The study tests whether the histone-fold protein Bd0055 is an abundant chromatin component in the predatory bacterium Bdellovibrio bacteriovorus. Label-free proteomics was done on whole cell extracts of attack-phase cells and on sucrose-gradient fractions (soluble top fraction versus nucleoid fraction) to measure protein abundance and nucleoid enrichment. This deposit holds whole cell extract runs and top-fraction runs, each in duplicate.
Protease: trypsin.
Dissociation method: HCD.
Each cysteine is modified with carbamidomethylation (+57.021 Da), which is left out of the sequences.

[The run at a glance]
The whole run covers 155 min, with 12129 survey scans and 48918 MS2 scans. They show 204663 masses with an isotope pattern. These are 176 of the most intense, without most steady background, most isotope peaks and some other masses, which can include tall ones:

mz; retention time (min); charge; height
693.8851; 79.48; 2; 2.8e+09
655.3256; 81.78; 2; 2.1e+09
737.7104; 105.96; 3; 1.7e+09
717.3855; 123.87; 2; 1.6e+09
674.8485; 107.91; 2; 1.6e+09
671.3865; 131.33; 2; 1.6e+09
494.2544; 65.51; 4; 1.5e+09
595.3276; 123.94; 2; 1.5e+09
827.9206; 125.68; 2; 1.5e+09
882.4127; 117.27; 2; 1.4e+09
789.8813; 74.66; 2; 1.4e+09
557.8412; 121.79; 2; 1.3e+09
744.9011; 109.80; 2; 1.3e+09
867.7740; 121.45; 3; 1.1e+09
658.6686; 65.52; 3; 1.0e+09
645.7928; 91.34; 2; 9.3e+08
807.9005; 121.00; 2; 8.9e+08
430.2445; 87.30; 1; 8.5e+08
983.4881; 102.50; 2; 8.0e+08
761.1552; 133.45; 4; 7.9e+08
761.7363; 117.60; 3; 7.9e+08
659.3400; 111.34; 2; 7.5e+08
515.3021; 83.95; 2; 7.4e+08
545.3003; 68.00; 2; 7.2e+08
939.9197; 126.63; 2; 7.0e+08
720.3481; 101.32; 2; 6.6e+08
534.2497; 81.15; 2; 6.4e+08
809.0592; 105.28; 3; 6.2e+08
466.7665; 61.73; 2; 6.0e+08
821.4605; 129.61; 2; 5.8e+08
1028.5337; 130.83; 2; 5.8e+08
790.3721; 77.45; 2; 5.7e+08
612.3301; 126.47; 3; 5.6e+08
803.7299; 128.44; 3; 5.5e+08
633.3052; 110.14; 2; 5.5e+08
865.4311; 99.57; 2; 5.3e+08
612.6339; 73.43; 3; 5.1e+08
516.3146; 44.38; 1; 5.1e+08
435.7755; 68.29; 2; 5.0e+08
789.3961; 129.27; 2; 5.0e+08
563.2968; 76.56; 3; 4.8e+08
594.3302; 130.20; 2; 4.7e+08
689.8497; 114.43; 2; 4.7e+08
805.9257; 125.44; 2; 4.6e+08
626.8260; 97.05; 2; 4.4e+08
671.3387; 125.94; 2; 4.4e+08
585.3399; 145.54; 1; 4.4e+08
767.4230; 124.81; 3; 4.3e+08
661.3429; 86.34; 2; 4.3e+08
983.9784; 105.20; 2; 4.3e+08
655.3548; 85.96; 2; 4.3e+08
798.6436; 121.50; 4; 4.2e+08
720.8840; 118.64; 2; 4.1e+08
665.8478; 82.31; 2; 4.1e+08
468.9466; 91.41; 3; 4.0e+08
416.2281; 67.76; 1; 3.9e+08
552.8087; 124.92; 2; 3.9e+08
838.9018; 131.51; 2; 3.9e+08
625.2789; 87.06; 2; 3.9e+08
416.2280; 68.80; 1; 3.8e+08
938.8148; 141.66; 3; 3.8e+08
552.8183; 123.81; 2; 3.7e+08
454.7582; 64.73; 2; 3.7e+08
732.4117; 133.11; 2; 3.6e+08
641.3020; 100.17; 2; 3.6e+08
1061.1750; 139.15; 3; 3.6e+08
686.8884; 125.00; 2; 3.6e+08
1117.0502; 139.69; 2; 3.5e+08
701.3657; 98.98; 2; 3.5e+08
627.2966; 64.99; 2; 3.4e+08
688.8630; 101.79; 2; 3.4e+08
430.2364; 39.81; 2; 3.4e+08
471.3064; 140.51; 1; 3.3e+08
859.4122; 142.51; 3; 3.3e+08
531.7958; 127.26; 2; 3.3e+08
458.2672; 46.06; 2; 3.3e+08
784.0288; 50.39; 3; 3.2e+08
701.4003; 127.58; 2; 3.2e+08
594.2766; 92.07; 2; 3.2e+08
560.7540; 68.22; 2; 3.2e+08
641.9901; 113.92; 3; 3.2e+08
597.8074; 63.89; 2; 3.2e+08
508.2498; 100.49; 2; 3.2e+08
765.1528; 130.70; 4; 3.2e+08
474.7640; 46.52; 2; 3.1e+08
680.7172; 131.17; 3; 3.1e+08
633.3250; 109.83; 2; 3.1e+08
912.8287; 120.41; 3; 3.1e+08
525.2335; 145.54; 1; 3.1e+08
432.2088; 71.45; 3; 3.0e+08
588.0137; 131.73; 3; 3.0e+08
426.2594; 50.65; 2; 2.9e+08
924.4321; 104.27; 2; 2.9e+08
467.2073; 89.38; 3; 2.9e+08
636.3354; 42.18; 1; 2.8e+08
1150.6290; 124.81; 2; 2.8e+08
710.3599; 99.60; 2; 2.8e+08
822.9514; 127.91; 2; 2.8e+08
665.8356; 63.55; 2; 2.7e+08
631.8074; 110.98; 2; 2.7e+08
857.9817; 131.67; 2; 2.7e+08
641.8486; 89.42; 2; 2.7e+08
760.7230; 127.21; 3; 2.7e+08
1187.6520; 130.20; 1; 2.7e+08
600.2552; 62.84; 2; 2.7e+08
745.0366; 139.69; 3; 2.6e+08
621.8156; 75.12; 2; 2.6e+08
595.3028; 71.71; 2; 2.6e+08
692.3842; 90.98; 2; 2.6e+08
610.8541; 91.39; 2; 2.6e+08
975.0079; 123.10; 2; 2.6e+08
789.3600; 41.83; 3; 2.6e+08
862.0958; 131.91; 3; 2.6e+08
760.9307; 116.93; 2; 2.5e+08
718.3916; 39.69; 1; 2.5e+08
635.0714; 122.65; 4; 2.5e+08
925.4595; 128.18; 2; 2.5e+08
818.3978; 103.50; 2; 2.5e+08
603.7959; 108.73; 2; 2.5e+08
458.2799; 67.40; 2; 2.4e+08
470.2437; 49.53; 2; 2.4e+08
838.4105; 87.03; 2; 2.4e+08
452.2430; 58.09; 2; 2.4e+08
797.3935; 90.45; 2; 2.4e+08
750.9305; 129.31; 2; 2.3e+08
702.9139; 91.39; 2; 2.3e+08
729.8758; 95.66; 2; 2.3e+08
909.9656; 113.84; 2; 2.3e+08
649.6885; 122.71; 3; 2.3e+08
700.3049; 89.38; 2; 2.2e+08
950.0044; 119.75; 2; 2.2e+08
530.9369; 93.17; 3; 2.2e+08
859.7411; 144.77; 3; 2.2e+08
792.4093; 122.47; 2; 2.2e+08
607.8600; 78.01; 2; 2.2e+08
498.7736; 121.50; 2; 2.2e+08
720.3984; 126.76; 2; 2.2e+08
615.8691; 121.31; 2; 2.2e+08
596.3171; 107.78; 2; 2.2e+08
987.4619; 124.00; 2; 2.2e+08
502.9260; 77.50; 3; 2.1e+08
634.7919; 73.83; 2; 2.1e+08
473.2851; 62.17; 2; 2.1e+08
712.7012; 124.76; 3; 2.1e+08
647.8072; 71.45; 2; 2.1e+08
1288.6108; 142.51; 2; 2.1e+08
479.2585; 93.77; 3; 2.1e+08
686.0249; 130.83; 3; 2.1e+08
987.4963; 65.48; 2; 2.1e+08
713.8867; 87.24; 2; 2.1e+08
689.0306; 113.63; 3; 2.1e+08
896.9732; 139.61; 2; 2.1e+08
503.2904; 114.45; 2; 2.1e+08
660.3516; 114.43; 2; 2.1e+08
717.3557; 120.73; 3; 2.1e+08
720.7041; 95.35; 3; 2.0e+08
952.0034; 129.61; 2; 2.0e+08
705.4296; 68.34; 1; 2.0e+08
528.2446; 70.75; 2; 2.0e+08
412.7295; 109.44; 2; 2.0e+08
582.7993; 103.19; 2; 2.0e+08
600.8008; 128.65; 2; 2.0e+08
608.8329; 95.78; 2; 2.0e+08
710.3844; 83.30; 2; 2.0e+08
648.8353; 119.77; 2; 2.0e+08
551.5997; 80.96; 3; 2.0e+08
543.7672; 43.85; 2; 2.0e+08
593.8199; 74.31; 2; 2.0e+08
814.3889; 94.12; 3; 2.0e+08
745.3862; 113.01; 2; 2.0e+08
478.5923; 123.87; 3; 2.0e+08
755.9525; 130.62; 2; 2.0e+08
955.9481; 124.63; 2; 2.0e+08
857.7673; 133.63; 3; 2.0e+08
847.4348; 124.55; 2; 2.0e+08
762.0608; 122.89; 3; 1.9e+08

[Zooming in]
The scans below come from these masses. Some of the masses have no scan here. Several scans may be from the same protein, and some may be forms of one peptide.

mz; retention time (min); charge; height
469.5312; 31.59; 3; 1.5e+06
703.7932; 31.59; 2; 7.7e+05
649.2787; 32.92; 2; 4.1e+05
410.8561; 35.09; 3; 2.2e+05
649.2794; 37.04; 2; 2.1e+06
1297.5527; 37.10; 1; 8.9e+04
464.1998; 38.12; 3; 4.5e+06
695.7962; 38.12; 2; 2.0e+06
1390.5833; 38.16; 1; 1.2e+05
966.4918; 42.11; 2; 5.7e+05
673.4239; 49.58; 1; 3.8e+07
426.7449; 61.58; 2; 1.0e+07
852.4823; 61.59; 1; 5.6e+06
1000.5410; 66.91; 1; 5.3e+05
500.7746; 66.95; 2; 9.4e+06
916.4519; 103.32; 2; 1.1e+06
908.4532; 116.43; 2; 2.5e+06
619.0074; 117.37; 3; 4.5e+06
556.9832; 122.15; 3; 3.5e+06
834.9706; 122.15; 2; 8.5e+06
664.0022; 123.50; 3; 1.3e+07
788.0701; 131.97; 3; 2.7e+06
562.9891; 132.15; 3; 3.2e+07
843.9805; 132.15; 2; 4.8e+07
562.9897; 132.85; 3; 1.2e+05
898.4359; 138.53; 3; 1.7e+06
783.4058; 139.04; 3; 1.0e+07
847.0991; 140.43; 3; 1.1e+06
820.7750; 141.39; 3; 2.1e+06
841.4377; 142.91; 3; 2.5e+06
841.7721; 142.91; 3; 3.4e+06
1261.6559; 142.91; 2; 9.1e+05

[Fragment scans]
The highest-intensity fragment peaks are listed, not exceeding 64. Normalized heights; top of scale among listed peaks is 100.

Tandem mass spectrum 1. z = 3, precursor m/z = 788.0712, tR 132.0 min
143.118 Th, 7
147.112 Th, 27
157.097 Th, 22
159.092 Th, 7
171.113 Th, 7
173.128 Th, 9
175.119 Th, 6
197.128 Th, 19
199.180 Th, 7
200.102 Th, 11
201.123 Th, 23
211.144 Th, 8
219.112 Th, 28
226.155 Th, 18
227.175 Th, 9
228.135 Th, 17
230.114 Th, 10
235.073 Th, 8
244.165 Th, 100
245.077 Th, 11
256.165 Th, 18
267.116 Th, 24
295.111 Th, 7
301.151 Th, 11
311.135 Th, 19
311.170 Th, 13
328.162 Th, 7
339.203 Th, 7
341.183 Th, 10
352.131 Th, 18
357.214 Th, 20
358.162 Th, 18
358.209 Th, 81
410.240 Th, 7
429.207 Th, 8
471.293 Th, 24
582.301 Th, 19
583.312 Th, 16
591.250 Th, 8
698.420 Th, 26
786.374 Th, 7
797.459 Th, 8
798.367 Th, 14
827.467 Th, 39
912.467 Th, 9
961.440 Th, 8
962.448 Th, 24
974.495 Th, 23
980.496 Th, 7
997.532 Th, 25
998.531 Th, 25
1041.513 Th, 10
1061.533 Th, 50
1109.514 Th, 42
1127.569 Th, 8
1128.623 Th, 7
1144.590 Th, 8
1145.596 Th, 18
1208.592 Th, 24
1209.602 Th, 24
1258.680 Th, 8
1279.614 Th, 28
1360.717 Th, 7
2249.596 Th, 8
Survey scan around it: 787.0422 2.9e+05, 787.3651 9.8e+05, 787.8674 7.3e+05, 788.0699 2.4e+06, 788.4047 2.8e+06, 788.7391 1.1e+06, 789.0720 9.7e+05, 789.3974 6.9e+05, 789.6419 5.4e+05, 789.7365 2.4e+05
Assigned peaks:
147.112,y1 +K
244.165,y2 +P
358.209,y3 +N
471.293,y4 +L
698.420,y6 +NL
827.467,y7 +E
974.495,y8 +M(+15.99)
1061.533,y9 +S
1208.592,y10 +F
157.097,b2 +GV
256.165,b3 +V
357.214,b4 +T
797.459,b8
912.467,b9 +D
1041.513,b10 +E
226.155,y2-H2O
341.183,y3-NH3
997.532,y9-CH4SO
1144.590,y20-NH3²⁺
339.203,b4-H2O
173.128,VT-CO internal
199.180,LL-CO internal
200.102,QA internal
201.123,VT internal
227.175,LL internal
228.135,NL internal
230.114,TQ internal
235.073,SM(+15.99) internal
245.077,DE internal
301.151,TQA internal
328.162,QAQ internal
358.162,LDE internal
429.207,TQAQ internal
998.531,y9-CH4SO M+1
1209.602,y10 M+1
Best hit: GVVTQAQLDELFSM(+15.99)ENLLNPK
Estimated confidence: confident, 98%

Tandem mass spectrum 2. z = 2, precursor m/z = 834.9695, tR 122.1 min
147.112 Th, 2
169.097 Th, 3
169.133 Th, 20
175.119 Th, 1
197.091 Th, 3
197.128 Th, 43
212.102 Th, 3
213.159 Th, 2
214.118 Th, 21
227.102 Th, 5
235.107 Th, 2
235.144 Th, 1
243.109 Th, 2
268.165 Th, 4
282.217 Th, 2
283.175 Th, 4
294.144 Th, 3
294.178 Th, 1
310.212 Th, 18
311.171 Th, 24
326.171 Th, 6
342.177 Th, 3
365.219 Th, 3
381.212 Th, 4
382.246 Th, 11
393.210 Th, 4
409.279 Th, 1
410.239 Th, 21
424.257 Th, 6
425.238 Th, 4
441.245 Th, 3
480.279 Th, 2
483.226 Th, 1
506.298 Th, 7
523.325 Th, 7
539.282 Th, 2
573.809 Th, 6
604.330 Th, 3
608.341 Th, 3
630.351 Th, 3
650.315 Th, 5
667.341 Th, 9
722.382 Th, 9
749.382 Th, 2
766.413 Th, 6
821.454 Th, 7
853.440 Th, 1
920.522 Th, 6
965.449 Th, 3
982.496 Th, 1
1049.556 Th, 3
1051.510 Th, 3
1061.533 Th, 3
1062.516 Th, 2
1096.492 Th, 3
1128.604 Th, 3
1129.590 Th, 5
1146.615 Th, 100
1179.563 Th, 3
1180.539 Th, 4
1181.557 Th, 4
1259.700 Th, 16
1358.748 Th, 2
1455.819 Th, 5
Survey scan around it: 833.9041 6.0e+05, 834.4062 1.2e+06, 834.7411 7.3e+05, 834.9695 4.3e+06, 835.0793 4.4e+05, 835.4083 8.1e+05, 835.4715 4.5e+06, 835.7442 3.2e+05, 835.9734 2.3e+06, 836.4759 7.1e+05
Assigned peaks:
147.112,y1 +K
294.178,y2 +F
381.212,y3 +S
480.279,y4 +V
608.341,y5 +Q
722.382,y6 +N
821.454,y7 +V
920.522,y8 +V
1049.556,y9 +E
1146.615,y10 +P
573.809,y10²⁺
1259.700,y11 +I
630.351,y11²⁺
1358.748,y12 +V
1455.819,y13 +P
214.118,b2 +VN
311.171,b3 +P
410.239,b4 +V
523.325,b5 +I
1128.604,y10-H2O
1129.590,y10-NH3
197.091,b2-NH3
294.144,b3-NH3
393.210,b4-NH3
506.298,b5-NH3
283.175,a3
382.246,a4
169.133,PV-CO internal
197.128,PV internal
212.102,NP internal
213.159,VI internal
227.102,PE internal
235.107,SF internal
243.109,NQ internal
310.212,PVI internal
326.171,PEV internal
342.177,VNQ internal
424.257,NPVI internal
425.238,PEVV internal
441.245,VVNQ internal
539.282,PEVVN internal
667.341,PEVVNQ internal
Best hit: VNPVIPEVVNQVSFK
Estimated confidence: confident, 99%

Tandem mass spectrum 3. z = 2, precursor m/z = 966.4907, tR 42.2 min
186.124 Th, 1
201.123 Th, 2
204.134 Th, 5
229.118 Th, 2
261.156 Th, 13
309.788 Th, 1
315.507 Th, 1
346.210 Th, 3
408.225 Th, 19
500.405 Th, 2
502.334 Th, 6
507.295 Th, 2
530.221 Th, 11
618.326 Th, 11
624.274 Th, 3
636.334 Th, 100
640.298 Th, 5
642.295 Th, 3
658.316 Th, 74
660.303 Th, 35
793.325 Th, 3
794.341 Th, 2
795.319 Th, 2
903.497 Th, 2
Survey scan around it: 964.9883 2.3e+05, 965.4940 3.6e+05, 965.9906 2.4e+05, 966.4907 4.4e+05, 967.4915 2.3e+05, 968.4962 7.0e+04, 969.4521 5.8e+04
Assigned peaks: none
Best hit: no confident match

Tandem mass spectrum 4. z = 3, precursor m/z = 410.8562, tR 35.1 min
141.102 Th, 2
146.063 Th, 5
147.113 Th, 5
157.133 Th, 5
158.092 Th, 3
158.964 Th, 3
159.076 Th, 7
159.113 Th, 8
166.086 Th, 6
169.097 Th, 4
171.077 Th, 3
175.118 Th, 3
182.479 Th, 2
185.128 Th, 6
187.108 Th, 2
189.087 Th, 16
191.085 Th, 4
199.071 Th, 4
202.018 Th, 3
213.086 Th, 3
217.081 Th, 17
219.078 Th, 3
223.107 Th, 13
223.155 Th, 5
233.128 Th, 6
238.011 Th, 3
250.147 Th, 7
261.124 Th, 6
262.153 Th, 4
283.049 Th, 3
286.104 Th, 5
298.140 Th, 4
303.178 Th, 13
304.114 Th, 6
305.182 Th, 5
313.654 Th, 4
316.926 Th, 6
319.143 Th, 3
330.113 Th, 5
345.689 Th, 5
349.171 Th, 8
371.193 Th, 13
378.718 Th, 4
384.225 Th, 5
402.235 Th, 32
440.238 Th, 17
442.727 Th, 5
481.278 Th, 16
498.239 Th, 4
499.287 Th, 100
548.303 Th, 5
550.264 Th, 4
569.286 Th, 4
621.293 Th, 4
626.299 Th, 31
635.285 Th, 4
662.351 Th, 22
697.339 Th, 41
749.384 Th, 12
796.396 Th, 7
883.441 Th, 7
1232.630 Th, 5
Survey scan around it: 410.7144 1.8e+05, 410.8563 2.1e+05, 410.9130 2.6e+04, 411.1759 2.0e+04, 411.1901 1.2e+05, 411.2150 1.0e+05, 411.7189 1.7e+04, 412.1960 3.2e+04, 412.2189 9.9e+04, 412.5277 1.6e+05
Assigned peaks:
175.118,y1 +R
303.178,y3 +GA
440.238,y4 +H
569.286,y5 +E
626.299,y6 +G
313.654,y6²⁺
697.339,y7 +A
349.171,y7²⁺
796.396,y8 +V
883.441,y9 +S
550.264,y11²⁺ +SE
219.078,b2 +MS
158.092,y1-NH3
498.239,y10-NH3²⁺
330.113,b3-H2O
191.085,a2
286.104,SES-H2O internal
304.114,SES internal
Best hit: MSESVAGEHGAR
Estimated confidence: confident, 99%

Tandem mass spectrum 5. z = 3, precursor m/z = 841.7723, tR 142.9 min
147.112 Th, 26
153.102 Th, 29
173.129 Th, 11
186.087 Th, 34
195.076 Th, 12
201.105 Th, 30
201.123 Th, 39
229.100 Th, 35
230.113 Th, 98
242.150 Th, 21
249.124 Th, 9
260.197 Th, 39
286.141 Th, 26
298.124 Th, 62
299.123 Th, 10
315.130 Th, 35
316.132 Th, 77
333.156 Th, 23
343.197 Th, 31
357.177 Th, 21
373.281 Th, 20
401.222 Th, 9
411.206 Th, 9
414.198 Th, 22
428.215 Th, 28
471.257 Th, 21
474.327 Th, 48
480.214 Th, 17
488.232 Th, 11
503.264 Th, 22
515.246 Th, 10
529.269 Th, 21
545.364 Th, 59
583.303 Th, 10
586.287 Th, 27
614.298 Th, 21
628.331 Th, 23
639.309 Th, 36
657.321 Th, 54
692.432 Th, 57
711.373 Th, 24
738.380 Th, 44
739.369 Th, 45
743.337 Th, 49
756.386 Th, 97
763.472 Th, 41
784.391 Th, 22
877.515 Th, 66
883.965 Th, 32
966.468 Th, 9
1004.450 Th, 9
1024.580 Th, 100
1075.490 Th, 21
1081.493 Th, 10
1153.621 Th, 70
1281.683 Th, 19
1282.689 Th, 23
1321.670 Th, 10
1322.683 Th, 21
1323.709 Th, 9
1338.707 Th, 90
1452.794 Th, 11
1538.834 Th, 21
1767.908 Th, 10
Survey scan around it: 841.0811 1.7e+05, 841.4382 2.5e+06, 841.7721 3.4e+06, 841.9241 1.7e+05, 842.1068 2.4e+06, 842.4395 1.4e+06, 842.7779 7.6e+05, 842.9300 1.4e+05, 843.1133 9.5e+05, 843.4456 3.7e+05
Assigned peaks:
147.112,y1 +K
260.197,y2 +L
373.281,y3 +L
474.327,y4 +T
545.364,y5 +A
692.432,y6 +F
763.472,y7 +A
877.515,y8 +N
1024.580,y9 +F
1153.621,y10 +E
1281.683,y11 +Q
1338.707,y12 +G
1538.834,y14 +SL
883.965,y16²⁺ +PM
230.113,b2 +TQ
343.197,b3 +L
471.257,b4 +Q
586.287,b5 +D
657.321,b6 +A
756.386,b7 +V
1321.670,y12-NH3
639.309,b6-H2O
738.380,b7-H2O
739.369,b7-NH3
966.468,b9-H2O
173.129,SL-CO internal
186.087,GQ internal
201.105,PM-CO internal
201.123,SL internal
229.100,PM internal
242.150,QL internal
286.141,DAV internal
298.124,PMS-H2O internal
315.130,QDA internal
316.132,PMS internal
333.156,FNA internal
357.177,LQD internal
414.198,QDAV internal
428.215,LQDA internal
614.298,PMSLGQ internal
1282.689,y11 M+1
1322.683,y12-NH3 M+1
Best hit: TQLQDAVPMSLGQEFNAFATLLK via the M+1 peak
Estimated confidence: confident, 99%

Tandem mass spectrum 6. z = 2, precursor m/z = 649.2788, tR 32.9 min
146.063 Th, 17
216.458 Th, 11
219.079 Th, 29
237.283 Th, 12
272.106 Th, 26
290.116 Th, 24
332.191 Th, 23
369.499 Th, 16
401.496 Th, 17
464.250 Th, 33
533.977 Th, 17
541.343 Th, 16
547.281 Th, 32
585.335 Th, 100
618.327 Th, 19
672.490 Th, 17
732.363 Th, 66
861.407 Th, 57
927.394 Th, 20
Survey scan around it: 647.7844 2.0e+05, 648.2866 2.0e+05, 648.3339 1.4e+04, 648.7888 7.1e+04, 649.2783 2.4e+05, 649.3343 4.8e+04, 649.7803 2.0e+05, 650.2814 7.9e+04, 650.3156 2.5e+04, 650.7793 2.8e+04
Assigned peaks:
332.191,y3 +NAK
547.281,y5 +TN
732.363,y7 +NA
861.407,y8 +E
219.079,b2 +MS
290.116,b3 +A
272.106,b3-H2O
Best hit: MSAM(+15.99)ENATNNAK
Estimated confidence: confident, 99%

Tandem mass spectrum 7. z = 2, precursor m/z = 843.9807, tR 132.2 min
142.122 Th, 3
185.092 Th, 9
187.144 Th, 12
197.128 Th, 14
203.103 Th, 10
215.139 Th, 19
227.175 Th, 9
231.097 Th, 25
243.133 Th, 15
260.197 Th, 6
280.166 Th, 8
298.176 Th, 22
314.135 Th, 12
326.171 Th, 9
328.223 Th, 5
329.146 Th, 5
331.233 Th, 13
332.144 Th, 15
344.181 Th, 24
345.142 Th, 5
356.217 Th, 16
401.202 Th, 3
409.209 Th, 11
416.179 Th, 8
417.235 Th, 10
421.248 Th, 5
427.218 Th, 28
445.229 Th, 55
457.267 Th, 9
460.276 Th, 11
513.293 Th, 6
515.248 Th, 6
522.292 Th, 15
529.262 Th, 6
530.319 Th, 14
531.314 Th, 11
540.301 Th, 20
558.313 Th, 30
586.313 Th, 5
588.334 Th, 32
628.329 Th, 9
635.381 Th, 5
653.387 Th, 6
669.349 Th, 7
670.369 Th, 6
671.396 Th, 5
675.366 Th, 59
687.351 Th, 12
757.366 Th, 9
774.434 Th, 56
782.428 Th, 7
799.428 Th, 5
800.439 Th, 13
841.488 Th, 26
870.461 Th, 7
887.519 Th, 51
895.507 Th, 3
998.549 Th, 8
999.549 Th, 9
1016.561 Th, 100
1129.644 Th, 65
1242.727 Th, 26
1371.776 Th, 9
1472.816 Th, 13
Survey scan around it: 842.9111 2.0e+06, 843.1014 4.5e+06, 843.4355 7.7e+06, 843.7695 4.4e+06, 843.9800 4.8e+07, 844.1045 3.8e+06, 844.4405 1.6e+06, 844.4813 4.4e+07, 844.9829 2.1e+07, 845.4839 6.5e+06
Assigned peaks:
260.197,y2 +LK
331.233,y3 +A
460.276,y4 +E
531.314,y5 +A
588.334,y6 +G
675.366,y7 +S
774.434,y8 +V
887.519,y9 +I
1016.561,y10 +E
1129.644,y11 +I
1242.727,y12 +L
1371.776,y13 +E
1472.816,y14 +T
215.139,b2 +IT
445.229,b4 +TE
558.313,b5 +L
671.396,b6 +I
800.439,b7 +E
998.549,y10-H2O
197.128,b2-H2O
298.176,b3-H2O
427.218,b4-H2O
540.301,b5-H2O
653.387,b6-H2O
782.428,b7-H2O
895.507,b8-H2O
187.144,a2
417.235,a4
530.319,a5
185.092,TT-H2O internal
203.103,TT internal
227.175,LI internal
231.097,TE internal
243.133,EL internal
314.135,TTE-H2O internal
326.171,TEL-H2O internal
329.146,GAEA internal
332.144,TTE internal
344.181,TEL internal
345.142,SGAE internal
356.217,ELI internal
457.267,TELI internal
999.549,y10-H2O M+1
Best hit: ITTELIEIVSGAEALK
Estimated confidence: confident, 99%

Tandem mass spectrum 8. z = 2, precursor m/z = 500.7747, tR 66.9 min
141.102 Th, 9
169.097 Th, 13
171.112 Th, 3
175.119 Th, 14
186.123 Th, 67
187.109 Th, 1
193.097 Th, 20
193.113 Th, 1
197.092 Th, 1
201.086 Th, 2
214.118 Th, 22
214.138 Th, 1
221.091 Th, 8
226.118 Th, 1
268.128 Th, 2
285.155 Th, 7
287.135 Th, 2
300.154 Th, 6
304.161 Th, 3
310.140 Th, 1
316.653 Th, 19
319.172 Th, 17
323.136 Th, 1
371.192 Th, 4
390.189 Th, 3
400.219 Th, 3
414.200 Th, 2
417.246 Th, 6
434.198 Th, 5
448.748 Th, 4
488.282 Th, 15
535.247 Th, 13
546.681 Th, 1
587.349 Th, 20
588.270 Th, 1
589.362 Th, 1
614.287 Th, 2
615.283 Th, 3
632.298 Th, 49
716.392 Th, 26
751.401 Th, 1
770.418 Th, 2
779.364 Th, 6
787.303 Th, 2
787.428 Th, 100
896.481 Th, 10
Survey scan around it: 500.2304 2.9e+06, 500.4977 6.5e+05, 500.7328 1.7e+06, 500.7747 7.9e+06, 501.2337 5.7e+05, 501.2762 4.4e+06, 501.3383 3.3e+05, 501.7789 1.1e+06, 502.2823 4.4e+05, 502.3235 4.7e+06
Assigned peaks:
175.119,y1 +R
304.161,y2 +E
417.246,y3 +L
488.282,y4 +A
587.349,y5 +V
716.392,y6 +E
787.428,y7 +A
214.118,b2 +NV
285.155,b3 +A
414.200,b4 +E
287.135,y2-NH3
400.219,y3-NH3
197.092,b2-NH3
268.128,b3-NH3
186.123,a2
171.112,VA internal
201.086,AE internal
300.154,VAE internal
371.192,AEVA internal
Best hit: NVAEVALER
Estimated confidence: confident, 99%
Likely also present: GYFPTDGSR, 2+, precursor 500.23. Ions: b2 221.091, y3 319.172, y4 434.198, y5 535.247, y6 632.298, y7 779.364

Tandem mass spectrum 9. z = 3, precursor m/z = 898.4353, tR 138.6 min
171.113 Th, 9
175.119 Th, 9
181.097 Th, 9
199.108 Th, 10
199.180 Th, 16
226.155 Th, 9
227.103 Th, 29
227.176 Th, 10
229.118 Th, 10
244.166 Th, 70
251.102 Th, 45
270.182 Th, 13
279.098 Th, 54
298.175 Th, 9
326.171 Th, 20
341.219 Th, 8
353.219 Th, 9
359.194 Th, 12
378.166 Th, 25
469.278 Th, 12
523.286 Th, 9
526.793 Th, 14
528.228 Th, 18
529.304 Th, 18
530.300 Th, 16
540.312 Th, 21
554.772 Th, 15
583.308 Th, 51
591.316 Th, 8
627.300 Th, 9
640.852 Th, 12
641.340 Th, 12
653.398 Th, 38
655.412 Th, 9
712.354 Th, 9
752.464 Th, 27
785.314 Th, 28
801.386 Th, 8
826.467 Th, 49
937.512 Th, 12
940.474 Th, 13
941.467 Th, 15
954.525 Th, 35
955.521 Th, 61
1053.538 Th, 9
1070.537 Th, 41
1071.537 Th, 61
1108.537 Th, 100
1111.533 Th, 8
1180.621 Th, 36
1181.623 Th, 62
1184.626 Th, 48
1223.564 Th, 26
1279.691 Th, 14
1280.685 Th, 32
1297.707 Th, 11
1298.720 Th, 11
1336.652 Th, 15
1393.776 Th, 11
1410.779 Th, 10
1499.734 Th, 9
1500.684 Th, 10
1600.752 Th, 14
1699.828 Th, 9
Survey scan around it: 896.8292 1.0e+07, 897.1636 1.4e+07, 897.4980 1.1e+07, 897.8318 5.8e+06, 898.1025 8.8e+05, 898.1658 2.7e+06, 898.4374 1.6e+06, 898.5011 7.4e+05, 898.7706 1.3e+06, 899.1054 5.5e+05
Assigned peaks:
175.119,y1 +R
785.314,y7
1108.537,y10 +PII
554.772,y10²⁺
1223.564,y11 +D
1336.652,y12 +L
1600.752,y14 +TY
1699.828,y15 +V
279.098,b2 +DY
378.166,b3 +V
251.102,a2
270.182,GIV internal
326.171,LDP internal
Best hit: DYVMNSIGIVTYLDPIIGHDEGDR via the M+1 peak
Estimated confidence: probable, 85%
Alternatives: something unlisted [unlikely, 15%]

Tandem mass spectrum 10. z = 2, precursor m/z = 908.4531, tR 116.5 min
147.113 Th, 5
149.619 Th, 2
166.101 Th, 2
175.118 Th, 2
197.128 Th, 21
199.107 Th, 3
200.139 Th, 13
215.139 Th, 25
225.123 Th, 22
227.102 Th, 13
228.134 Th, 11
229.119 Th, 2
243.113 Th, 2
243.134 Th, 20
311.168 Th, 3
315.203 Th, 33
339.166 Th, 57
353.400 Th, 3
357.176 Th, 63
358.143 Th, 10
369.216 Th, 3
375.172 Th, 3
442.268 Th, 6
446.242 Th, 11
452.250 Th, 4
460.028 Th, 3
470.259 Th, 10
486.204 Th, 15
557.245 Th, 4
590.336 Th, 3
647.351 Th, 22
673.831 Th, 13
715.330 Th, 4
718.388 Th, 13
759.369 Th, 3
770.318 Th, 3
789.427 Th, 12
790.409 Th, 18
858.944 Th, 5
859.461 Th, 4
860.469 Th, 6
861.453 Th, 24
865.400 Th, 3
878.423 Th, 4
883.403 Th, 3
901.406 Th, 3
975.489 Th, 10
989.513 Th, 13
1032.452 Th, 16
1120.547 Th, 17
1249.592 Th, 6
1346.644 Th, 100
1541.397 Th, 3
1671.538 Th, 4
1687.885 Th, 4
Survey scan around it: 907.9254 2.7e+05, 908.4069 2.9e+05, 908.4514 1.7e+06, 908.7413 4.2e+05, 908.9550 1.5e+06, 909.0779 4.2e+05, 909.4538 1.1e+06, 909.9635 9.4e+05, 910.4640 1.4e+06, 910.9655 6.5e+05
Assigned peaks:
147.113,y1 +K
315.203,y3 +PA
446.242,y4 +M
790.409,y8
861.453,y9 +A
989.513,y10 +Q
1120.547,y11 +M
1249.592,y12 +E
1346.644,y13 +P
673.831,y13²⁺
243.134,b2 +EI
357.176,b3 +N
470.259,b4 +L
200.139,y2-H2O
225.123,b2-H2O
339.166,b3-H2O
452.250,b4-H2O
215.139,a2
442.268,a4
199.107,PE-CO internal
227.102,PE internal
228.134,IN internal
358.143,PEM internal
486.204,PEMQ internal
Best hit: EINLPEMQAGSSIMPAK
Estimated confidence: confident, 99%

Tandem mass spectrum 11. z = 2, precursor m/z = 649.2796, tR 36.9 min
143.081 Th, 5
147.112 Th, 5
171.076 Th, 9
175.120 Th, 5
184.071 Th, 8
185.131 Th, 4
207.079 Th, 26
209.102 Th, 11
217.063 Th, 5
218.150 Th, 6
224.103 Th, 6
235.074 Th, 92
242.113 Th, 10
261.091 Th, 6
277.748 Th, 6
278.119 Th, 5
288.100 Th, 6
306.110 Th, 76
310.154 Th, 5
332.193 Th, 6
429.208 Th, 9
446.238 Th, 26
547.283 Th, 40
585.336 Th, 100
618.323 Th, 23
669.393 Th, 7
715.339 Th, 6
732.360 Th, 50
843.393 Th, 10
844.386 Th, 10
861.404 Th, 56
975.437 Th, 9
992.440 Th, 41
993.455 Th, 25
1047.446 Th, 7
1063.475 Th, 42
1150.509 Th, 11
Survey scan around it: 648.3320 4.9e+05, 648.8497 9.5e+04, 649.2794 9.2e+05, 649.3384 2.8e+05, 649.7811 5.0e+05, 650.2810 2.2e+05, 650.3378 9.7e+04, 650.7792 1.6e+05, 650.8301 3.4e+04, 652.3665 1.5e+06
The same precursor as scan 6, but 4 min later. A modification may sit on another residue here, which would move the fragments between the two sites. Recurring here: scan 6's y3, y5, y7 and y8.
Assigned peaks:
147.112,y1 +K
218.150,y2 +A
332.193,y3 +N
446.238,y4 +N
547.283,y5 +T
618.323,y6 +A
732.360,y7 +N
861.404,y8 +E
992.440,y9 +M
1063.475,y10 +A
1150.509,y11 +S
235.074,b2 +M(+15.99)S
306.110,b3 +A
429.208,y4-NH3
715.339,y7-NH3
843.393,y8-H2O
844.386,y8-NH3
171.076,b2-CH4SO
217.063,b2-H2O
242.113,b3-CH4SO
288.100,b3-H2O
207.079,a2
278.119,a3
261.091,ME internal
Best hit: M(+15.99)SAMENATNNAK
Estimated confidence: confident, 99%

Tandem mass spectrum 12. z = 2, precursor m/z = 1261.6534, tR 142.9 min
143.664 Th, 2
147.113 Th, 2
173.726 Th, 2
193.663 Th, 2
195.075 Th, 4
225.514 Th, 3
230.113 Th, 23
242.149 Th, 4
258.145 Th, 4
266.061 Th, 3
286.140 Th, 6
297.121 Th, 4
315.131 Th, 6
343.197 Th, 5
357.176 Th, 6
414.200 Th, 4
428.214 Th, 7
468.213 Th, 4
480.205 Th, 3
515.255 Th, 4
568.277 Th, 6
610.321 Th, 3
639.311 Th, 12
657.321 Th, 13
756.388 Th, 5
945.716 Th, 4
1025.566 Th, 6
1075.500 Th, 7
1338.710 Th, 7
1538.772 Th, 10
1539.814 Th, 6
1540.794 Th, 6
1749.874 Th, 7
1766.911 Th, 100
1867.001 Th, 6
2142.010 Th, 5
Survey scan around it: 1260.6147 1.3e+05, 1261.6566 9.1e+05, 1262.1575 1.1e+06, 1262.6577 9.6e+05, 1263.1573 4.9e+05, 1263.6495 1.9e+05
Assigned peaks:
147.113,y1 +K
1338.710,y12
1766.911,y16
230.113,b2 +TQ
343.197,b3 +L
657.321,b6 +QDA
756.388,b7 +V
1749.874,y16-NH3
568.277,b5-H2O
639.311,b6-H2O
242.149,QL internal
258.145,SLG internal
286.140,DAV internal
315.131,QDA internal
357.176,LQD internal
414.200,QDAV internal
428.214,LQDA internal
Best hit: TQLQDAVPMSLGQEFNAFATLLK
Estimated confidence: probable, 90%

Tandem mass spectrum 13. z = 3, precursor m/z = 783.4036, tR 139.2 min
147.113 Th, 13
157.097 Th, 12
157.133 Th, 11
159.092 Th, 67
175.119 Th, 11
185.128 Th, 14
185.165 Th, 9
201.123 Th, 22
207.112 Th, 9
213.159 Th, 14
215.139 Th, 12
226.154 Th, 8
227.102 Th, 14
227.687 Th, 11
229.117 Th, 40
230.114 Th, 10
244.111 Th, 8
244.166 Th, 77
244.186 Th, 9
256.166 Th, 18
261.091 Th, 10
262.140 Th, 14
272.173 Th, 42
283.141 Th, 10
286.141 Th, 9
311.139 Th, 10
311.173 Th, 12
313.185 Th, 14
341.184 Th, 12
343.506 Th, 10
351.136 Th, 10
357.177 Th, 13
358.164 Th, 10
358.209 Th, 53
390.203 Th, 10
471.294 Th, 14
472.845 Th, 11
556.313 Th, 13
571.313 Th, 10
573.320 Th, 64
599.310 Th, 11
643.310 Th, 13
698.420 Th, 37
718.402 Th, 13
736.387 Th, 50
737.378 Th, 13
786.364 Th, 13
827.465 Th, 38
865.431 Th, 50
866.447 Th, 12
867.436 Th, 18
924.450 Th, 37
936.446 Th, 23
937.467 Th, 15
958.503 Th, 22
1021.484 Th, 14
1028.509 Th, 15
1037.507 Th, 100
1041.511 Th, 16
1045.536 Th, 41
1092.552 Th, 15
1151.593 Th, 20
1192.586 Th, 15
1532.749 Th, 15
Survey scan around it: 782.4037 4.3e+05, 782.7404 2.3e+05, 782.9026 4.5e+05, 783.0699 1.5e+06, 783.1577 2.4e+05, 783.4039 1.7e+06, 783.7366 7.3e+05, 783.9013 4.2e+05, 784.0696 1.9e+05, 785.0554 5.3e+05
Assigned peaks:
147.113,y1 +K
244.166,y2 +P
358.209,y3 +N
471.294,y4 +L
698.420,y6 +NL
827.465,y7 +E
958.503,y8 +M
1045.536,y9 +S
157.097,b2 +GV
256.166,b3 +V
556.313,b6 +TQA
1041.511,b10
226.154,y2-H2O
341.184,y3-NH3
1028.509,y9-NH3
1037.507,y18-NH3²⁺
313.185,AQL internal
357.177,QLD internal
358.164,LDE internal
390.203,ELF internal
Best hit: GVVTQAQLDELFSMENLLNPK via the M+2 peak
Estimated confidence: probable, 85%
Alternatives: something unlisted [unlikely, 15%]

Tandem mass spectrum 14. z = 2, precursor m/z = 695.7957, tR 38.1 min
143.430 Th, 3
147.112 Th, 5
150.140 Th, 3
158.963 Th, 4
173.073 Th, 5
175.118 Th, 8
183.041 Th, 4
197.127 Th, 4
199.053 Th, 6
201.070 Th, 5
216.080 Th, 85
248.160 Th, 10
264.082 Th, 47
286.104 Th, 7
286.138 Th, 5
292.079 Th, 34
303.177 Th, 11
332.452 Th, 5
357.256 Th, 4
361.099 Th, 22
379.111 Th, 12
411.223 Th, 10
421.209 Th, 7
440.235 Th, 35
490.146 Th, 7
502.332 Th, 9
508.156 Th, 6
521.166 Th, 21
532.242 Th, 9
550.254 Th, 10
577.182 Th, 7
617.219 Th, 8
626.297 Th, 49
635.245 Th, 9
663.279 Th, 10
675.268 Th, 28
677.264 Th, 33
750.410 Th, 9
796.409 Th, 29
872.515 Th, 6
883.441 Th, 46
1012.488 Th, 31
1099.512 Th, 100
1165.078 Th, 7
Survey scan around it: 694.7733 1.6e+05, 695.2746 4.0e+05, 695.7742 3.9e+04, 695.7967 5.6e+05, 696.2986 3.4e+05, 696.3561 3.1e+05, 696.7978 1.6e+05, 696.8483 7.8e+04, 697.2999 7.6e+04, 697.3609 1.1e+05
Relative to scan 4, the neutral mass is about 160.03 Da heavier. The peaks in common include scan 4's y1, y3, y4, y6, y8, y9 and y11²⁺. Moved by the same mass: scan 4's b2 to 379.111 (b3 here).
Assigned peaks:
175.118,y1 +R
303.177,y3 +GA
440.235,y4 +H
626.297,y6 +GE
796.409,y8 +VA
883.441,y9 +S
1012.488,y10 +E
1099.512,y11 +S
550.254,y11²⁺
292.079,b2 +CM
379.111,b3 +S
508.156,b4 +E
361.099,b3-H2O
490.146,b4-H2O
577.182,b5-H2O
264.082,a2
Best hit: CMSESVAGEHGAR
Estimated confidence: confident, 99%

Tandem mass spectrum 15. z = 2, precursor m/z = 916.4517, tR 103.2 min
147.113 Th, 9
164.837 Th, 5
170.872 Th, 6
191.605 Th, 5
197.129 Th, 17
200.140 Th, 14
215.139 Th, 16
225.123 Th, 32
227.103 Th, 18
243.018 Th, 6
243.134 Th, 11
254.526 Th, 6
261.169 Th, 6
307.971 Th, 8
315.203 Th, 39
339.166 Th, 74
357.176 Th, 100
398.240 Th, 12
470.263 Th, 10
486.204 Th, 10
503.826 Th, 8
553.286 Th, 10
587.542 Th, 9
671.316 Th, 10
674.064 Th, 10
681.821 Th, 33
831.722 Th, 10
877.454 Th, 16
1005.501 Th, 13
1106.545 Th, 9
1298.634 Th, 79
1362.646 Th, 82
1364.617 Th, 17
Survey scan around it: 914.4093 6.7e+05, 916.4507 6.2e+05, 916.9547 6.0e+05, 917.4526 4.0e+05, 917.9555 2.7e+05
Compared with scan 10, the neutral mass is about 16.00 Da heavier. Recurring here: scan 10's b2, b3, b4, y1 and y3. Shifted by that mass, divided by the ion's charge: that scan's y9 to 877.454, y10 to 1005.501, y13 to 1362.646, y13²⁺ to 681.821.
Assigned peaks:
147.113,y1 +K
315.203,y3 +PA
877.454,y9
1005.501,y10 +Q
1362.646,y13 +PEM
681.821,y13²⁺
243.134,b2 +EI
357.176,b3 +N
470.263,b4 +L
200.140,y2-H2O
398.240,y4-CH4SO
225.123,b2-H2O
339.166,b3-H2O
215.139,a2
227.103,PE internal
486.204,PEMQ internal
Best hit: EINLPEMQAGSSIM(+15.99)PAK
Estimated confidence: probable, 90%

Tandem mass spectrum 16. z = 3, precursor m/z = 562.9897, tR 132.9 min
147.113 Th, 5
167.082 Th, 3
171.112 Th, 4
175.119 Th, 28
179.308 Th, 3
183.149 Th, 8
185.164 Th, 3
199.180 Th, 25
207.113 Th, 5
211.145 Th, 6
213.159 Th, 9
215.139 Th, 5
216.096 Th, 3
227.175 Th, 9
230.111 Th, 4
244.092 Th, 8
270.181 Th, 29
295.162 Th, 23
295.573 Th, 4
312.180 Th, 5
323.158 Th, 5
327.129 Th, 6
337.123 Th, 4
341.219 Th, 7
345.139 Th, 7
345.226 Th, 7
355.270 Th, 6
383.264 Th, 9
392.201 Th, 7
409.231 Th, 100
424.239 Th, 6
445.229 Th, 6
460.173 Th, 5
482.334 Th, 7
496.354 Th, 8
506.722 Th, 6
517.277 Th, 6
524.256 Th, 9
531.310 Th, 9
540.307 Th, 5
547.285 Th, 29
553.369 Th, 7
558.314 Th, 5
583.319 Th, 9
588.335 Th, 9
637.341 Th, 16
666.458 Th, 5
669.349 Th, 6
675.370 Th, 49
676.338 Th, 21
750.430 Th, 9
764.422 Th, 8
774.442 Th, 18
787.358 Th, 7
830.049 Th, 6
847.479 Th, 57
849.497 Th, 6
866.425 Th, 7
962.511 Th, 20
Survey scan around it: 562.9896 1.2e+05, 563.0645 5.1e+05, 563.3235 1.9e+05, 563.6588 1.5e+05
Same neutral mass as scan 7, at another charge. Recurring here: that scan's b2, b4, b5, y5, y6, y7 and y8.
Assigned peaks:
147.113,y1 +K
531.310,y5
588.335,y6 +G
675.370,y7 +S
774.442,y8 +V
215.139,b2 +IT
445.229,b4 +TE
558.314,b5 +L
540.307,b5-H2O
Best hit: ITTELIEIVSGAEALK
Estimated confidence: confident, 99%
Likely also present: IIVGLVAYLDTQDPLLDPHR, 4+, precursor 562.81. Ions: y1 175.119, b2 227.175, y2 312.180, b4 383.264, y3 409.231, y4 524.256, y5 637.341, b7 666.458, y6 750.430, y7 847.479, y8 962.511

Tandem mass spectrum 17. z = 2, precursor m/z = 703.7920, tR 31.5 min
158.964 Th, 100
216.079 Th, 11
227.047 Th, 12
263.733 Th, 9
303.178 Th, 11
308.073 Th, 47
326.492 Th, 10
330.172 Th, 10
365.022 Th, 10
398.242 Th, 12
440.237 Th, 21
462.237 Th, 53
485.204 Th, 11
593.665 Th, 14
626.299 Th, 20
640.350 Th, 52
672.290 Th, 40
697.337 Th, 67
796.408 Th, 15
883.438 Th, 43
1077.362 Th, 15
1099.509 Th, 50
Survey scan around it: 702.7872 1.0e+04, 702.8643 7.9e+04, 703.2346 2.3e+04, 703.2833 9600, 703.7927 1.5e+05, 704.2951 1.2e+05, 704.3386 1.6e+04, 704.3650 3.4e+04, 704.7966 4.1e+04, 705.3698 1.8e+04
Compared with scan 14, this peptide measures about 15.99 Da heavier. Shared peaks include scan 14's y3, y4, y6, y8, y9 and y11. Shifted by that mass: that scan's b2 to 308.073.
Assigned peaks:
303.178,y3 +GAR
440.237,y4 +H
626.299,y6 +GE
697.337,y7 +A
796.408,y8 +V
883.438,y9 +S
1099.509,y11 +SE
308.073,b2 +CM(+15.99)
Best hit: CM(+15.99)SESVAGEHGAR
Estimated confidence: confident, 99%

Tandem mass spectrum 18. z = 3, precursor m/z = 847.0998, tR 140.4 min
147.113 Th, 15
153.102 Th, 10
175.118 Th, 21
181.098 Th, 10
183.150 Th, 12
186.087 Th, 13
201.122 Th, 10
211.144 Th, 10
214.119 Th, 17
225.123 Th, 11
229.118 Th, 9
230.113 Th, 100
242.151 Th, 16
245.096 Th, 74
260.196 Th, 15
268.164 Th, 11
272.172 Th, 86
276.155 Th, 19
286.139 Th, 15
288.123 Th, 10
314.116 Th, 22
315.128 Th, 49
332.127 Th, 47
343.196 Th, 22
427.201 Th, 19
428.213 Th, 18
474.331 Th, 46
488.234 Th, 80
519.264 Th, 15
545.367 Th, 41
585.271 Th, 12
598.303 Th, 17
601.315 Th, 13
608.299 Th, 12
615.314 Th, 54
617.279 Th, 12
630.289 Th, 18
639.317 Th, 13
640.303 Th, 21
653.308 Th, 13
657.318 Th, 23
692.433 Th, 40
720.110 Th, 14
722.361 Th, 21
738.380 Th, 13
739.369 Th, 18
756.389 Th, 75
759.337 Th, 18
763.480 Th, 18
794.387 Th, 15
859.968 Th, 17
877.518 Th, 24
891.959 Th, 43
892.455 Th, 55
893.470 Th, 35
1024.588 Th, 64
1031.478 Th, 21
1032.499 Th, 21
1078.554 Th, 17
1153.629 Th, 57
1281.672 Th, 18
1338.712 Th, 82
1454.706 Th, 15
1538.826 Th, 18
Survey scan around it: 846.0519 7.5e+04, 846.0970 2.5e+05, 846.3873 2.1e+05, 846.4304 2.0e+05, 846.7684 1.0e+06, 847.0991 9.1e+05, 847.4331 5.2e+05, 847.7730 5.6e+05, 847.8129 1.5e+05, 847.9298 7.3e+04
Assigned peaks:
147.113,y1 +K
260.196,y2 +L
474.331,y4 +TL
545.367,y5 +A
692.433,y6 +F
763.480,y7 +A
877.518,y8 +N
1024.588,y9 +F
1153.629,y10 +E
1281.672,y11 +Q
1338.712,y12 +G
1538.826,y14 +SL
891.959,y16²⁺ +PM(+15.99)
230.113,b2 +TQ
343.196,b3 +L
657.318,b6 +QDA
756.389,b7 +V
639.317,b6-H2O
640.303,b6-NH3
738.380,b7-H2O
739.369,b7-NH3
186.087,GQ internal
201.122,SL internal
242.151,QL internal
245.096,PM(+15.99) internal
268.164,AVP internal
286.139,DAV internal
314.116,PM(+15.99)S-H2O internal
315.128,QDA internal
332.127,PM(+15.99)S internal
428.213,LQDA internal
630.289,PM(+15.99)SLGQ internal
892.455,y16²⁺ M+1
Best hit: TQLQDAVPM(+15.99)SLGQEFNAFATLLK via the M+1 peak
Estimated confidence: confident, 98%

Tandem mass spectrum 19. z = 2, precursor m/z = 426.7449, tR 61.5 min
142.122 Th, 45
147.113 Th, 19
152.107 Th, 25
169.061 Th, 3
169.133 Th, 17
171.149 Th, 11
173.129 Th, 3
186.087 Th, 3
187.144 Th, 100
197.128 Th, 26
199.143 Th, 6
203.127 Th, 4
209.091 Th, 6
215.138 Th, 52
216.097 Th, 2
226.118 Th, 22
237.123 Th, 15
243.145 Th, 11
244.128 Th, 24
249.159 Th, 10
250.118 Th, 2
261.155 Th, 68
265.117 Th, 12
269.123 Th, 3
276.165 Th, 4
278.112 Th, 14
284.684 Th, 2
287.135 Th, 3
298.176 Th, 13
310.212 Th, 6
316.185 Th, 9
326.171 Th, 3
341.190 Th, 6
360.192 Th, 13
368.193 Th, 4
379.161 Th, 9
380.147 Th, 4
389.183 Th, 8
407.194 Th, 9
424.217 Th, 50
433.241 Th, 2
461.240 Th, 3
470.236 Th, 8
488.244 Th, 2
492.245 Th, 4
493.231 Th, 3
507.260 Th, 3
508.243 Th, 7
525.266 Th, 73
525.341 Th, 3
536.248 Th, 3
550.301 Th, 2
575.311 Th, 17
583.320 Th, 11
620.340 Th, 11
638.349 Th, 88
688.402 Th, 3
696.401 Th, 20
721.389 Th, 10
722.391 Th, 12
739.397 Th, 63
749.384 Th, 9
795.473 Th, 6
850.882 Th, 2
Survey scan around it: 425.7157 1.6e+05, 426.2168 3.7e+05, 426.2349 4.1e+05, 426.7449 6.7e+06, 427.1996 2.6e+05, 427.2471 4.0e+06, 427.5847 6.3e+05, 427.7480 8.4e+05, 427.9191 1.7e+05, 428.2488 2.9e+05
Assigned peaks:
147.113,y1 +K
261.155,y2 +N
424.217,y3 +Y
525.266,y4 +T
638.349,y5 +L
739.397,y6 +T
215.138,b2 +LT
243.145,y2-H2O
244.128,y2-NH3
407.194,y3-NH3
507.260,y4-H2O
508.243,y4-NH3
620.340,y5-H2O
721.389,y6-H2O
197.128,b2-H2O
310.212,b3-H2O
187.144,a2
237.123,TY-CO internal
250.118,YN-CO internal
265.117,TY internal
278.112,YN internal
298.176,TLT-H2O internal
316.185,TLT internal
379.161,TYN internal
492.245,LTYN internal
Best hit: LTLTYNK
Estimated confidence: confident, 99%

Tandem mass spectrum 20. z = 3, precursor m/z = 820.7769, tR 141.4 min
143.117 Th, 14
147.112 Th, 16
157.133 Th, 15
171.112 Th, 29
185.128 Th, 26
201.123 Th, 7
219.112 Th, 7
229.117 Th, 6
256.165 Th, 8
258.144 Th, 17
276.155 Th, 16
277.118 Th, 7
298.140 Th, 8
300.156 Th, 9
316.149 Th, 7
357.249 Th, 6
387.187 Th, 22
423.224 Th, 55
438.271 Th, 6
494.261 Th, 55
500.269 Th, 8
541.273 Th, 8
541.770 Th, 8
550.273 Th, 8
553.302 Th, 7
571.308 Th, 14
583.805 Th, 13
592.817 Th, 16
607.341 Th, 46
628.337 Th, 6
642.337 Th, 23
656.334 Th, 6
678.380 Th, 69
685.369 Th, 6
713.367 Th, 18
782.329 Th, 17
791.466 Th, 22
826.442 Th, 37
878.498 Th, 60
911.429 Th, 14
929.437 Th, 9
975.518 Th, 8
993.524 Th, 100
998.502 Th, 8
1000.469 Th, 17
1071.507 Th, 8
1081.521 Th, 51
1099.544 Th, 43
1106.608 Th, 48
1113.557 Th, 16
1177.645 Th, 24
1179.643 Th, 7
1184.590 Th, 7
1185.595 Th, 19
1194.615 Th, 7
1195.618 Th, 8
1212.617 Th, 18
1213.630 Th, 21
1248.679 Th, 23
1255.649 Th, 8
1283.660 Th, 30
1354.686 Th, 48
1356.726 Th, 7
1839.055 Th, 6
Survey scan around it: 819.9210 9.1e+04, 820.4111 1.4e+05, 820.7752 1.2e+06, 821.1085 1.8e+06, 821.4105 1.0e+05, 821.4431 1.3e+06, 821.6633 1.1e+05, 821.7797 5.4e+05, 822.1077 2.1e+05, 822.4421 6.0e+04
Assigned peaks:
147.112,y1 +K
276.155,y2 +E
423.224,y3 +F
494.261,y4 +A
607.341,y5 +L
678.380,y6 +A
791.466,y7 +L
878.498,y8 +S
993.524,y9 +D
1106.608,y10 +L
1177.645,y11 +A
1248.679,y12 +A
171.112,b2 +VA
713.367,b6
826.442,b7 +L
998.502,b9 +N(+0.98)G
1099.544,b10 +T
550.273,b10²⁺
1212.617,b11 +L
1283.660,b12 +A
642.337,b12²⁺
1354.686,b13 +A
258.144,y2-H2O
975.518,y9-H2O
1081.521,b10-H2O
541.273,b10-H2O²⁺
1194.615,b11-H2O
143.117,a2
685.369,a6
157.133,AL-CO internal
185.128,AL internal
201.123,SL internal
219.112,AF internal
229.117,LN(+0.98) internal
256.165,LAA internal
277.118,FE internal
298.140,LDS-H2O internal
300.156,ALD internal
316.149,LDS internal
387.187,LN(+0.98)GT internal
541.770,b10-H2O²⁺ M+1
1195.618,b11-H2O M+1
1213.630,b11 M+1
Best hit: VALYEHLN(+0.98)GTLAALDSLALAFEK
Estimated confidence: probable, 85%
Alternatives: something unlisted [unlikely, 15%]

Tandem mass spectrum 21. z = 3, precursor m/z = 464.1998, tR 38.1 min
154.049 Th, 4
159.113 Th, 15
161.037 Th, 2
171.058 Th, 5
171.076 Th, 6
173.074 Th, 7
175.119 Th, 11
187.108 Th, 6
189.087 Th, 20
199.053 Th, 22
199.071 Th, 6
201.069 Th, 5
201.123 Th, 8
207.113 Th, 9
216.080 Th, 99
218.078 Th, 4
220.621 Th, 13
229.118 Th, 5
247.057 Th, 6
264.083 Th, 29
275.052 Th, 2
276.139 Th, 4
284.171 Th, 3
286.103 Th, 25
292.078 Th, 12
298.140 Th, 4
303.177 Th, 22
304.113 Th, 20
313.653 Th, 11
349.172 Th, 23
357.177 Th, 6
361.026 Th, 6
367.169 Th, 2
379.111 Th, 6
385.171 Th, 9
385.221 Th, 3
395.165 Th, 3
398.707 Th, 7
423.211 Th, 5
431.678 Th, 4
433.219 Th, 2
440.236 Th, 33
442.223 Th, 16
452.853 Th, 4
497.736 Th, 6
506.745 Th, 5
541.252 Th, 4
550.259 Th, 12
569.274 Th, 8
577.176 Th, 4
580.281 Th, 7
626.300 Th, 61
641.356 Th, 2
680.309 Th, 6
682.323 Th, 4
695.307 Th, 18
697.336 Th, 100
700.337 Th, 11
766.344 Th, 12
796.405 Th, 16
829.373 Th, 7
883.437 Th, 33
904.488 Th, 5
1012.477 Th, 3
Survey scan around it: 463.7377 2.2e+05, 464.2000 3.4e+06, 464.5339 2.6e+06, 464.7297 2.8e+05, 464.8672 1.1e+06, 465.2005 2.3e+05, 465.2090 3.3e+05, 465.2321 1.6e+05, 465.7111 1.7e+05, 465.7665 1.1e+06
Same neutral mass as scan 14, at another charge and at about the same time. The peaks in common include that scan's y1, y3, y4, y6, y8, y9, y10 and y11²⁺.
Assigned peaks:
175.119,y1 +R
303.177,y3 +GA
440.236,y4 +H
220.621,y4²⁺
569.274,y5 +E
626.300,y6 +G
313.653,y6²⁺
697.336,y7 +A
349.172,y7²⁺
796.405,y8 +V
398.707,y8²⁺
883.437,y9 +S
442.223,y9²⁺
1012.477,y10 +E
506.745,y10²⁺
550.259,y11²⁺ +S
292.078,b2 +CM
379.111,b3 +S
423.211,y4-NH3
276.139,y5-H2O²⁺
680.309,y7-NH3
433.219,y9-H2O²⁺
497.736,y10-H2O²⁺
541.252,y11-H2O²⁺
577.176,b5-H2O
264.083,a2
159.113,SV-CO internal
187.108,SV internal
286.103,SES-H2O internal
304.113,SES internal
357.177,VAGE internal
395.165,AGEH internal
Best hit: CMSESVAGEHGAR
Estimated confidence: confident, 99%

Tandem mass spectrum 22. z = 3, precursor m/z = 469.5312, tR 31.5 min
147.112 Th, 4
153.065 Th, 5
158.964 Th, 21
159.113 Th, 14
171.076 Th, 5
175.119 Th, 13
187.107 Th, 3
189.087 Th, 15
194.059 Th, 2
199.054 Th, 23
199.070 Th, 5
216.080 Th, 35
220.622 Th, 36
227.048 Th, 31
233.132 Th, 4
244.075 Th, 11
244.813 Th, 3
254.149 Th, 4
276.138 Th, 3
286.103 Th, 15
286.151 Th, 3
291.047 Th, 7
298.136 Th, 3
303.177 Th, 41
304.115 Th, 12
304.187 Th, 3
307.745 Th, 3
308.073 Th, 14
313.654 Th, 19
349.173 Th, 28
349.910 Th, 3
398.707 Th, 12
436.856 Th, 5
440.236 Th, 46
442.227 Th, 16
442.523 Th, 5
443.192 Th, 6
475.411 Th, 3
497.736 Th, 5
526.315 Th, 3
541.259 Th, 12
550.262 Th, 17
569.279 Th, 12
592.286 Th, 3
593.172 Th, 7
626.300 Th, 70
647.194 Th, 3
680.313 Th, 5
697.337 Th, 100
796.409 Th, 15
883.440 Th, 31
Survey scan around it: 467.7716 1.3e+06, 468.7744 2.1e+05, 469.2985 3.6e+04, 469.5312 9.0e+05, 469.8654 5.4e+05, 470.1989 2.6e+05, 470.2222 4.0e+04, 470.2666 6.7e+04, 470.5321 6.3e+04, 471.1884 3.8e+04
Same neutral mass as scan 17, in a different charge state and at about the same time. The peaks in common include that scan's b2, y3, y4, y6, y7, y8 and y9.
Assigned peaks:
175.119,y1 +R
303.177,y3 +GA
440.236,y4 +H
220.622,y4²⁺
569.279,y5 +E
626.300,y6 +G
313.654,y6²⁺
697.337,y7 +A
349.173,y7²⁺
796.409,y8 +V
398.707,y8²⁺
883.440,y9 +S
442.227,y9²⁺
550.262,y11²⁺ +SE
308.073,b2 +CM(+15.99)
286.151,y3-NH3
276.138,y5-H2O²⁺
680.313,y7-NH3
497.736,y10-H2O²⁺
541.259,y11-H2O²⁺
244.075,b2-CH4SO
593.172,b5-H2O
159.113,SV-CO internal
187.107,SV internal
286.103,SES-H2O internal
304.115,SES internal
Best hit: CM(+15.99)SESVAGEHGAR
Estimated confidence: confident, 99%

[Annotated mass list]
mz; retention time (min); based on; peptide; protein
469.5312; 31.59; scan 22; CM(+15.99)SESVAGEHGAR; atpG
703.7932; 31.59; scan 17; CM(+15.99)SESVAGEHGAR; atpG
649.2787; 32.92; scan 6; MSAM(+15.99)ENATNNAK; atpG
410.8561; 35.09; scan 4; MSESVAGEHGAR; atpG
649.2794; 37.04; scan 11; M(+15.99)SAMENATNNAK; atpG
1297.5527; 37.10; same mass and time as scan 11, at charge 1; M(+15.99)SAMENATNNAK; atpG
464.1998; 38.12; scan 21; CMSESVAGEHGAR; atpG
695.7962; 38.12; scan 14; CMSESVAGEHGAR; atpG
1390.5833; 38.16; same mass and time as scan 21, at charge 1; CMSESVAGEHGAR; atpG
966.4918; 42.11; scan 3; unlabelled; -
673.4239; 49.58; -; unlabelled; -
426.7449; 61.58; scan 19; LTLTYNK; atpG
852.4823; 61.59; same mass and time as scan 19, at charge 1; LTLTYNK; atpG
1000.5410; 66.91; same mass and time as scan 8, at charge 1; NVAEVALER; aspA
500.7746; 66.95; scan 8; NVAEVALER; aspA
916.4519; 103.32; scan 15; EINLPEMQAGSSIM(+15.99)PAK; aspA
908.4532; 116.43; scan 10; EINLPEMQAGSSIMPAK; aspA
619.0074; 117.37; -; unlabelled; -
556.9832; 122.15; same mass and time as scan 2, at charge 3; VNPVIPEVVNQVSFK; aspA
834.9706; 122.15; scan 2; VNPVIPEVVNQVSFK; aspA
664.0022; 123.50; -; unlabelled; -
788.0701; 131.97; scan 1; GVVTQAQLDELFSM(+15.99)ENLLNPK; aspA
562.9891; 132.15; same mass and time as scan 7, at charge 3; ITTELIEIVSGAEALK; atpG
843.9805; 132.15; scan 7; ITTELIEIVSGAEALK; atpG
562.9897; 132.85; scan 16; ITTELIEIVSGAEALK; atpG
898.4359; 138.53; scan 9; DYVMNSIGIVTYLDPIIGHDEGDR via the M+1 peak; aspA
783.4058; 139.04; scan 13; GVVTQAQLDELFSMENLLNPK via the M+2 peak; aspA
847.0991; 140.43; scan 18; TQLQDAVPM(+15.99)SLGQEFNAFATLLK via the M+1 peak; aspA
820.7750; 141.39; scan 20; VALYEHLN(+0.98)GTLAALDSLALAFEK; aspA
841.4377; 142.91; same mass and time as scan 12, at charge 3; TQLQDAVPMSLGQEFNAFATLLK; aspA
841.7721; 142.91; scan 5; TQLQDAVPMSLGQEFNAFATLLK via the M+1 peak; aspA
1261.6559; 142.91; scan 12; TQLQDAVPMSLGQEFNAFATLLK; aspA

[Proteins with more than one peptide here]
- Scans 1, 2, 5, 8, 9, 10, 12, 13, 15, 18 and 20: 7 peptides of Aspartate ammonia-lyase (aspA, Q6MJC4). These scans cover residues 158-180, 194-216, 315-346, 407-430 and 441-470 of its 476 residues.
- Scans 4, 6, 7, 11, 14, 16, 17, 19, 21 and 22: 5 peptides of ATP synthase gamma chain (atpG, Q6MGM6). These scans cover residues 237-261, 267-273 and 279-294 of its 295 residues.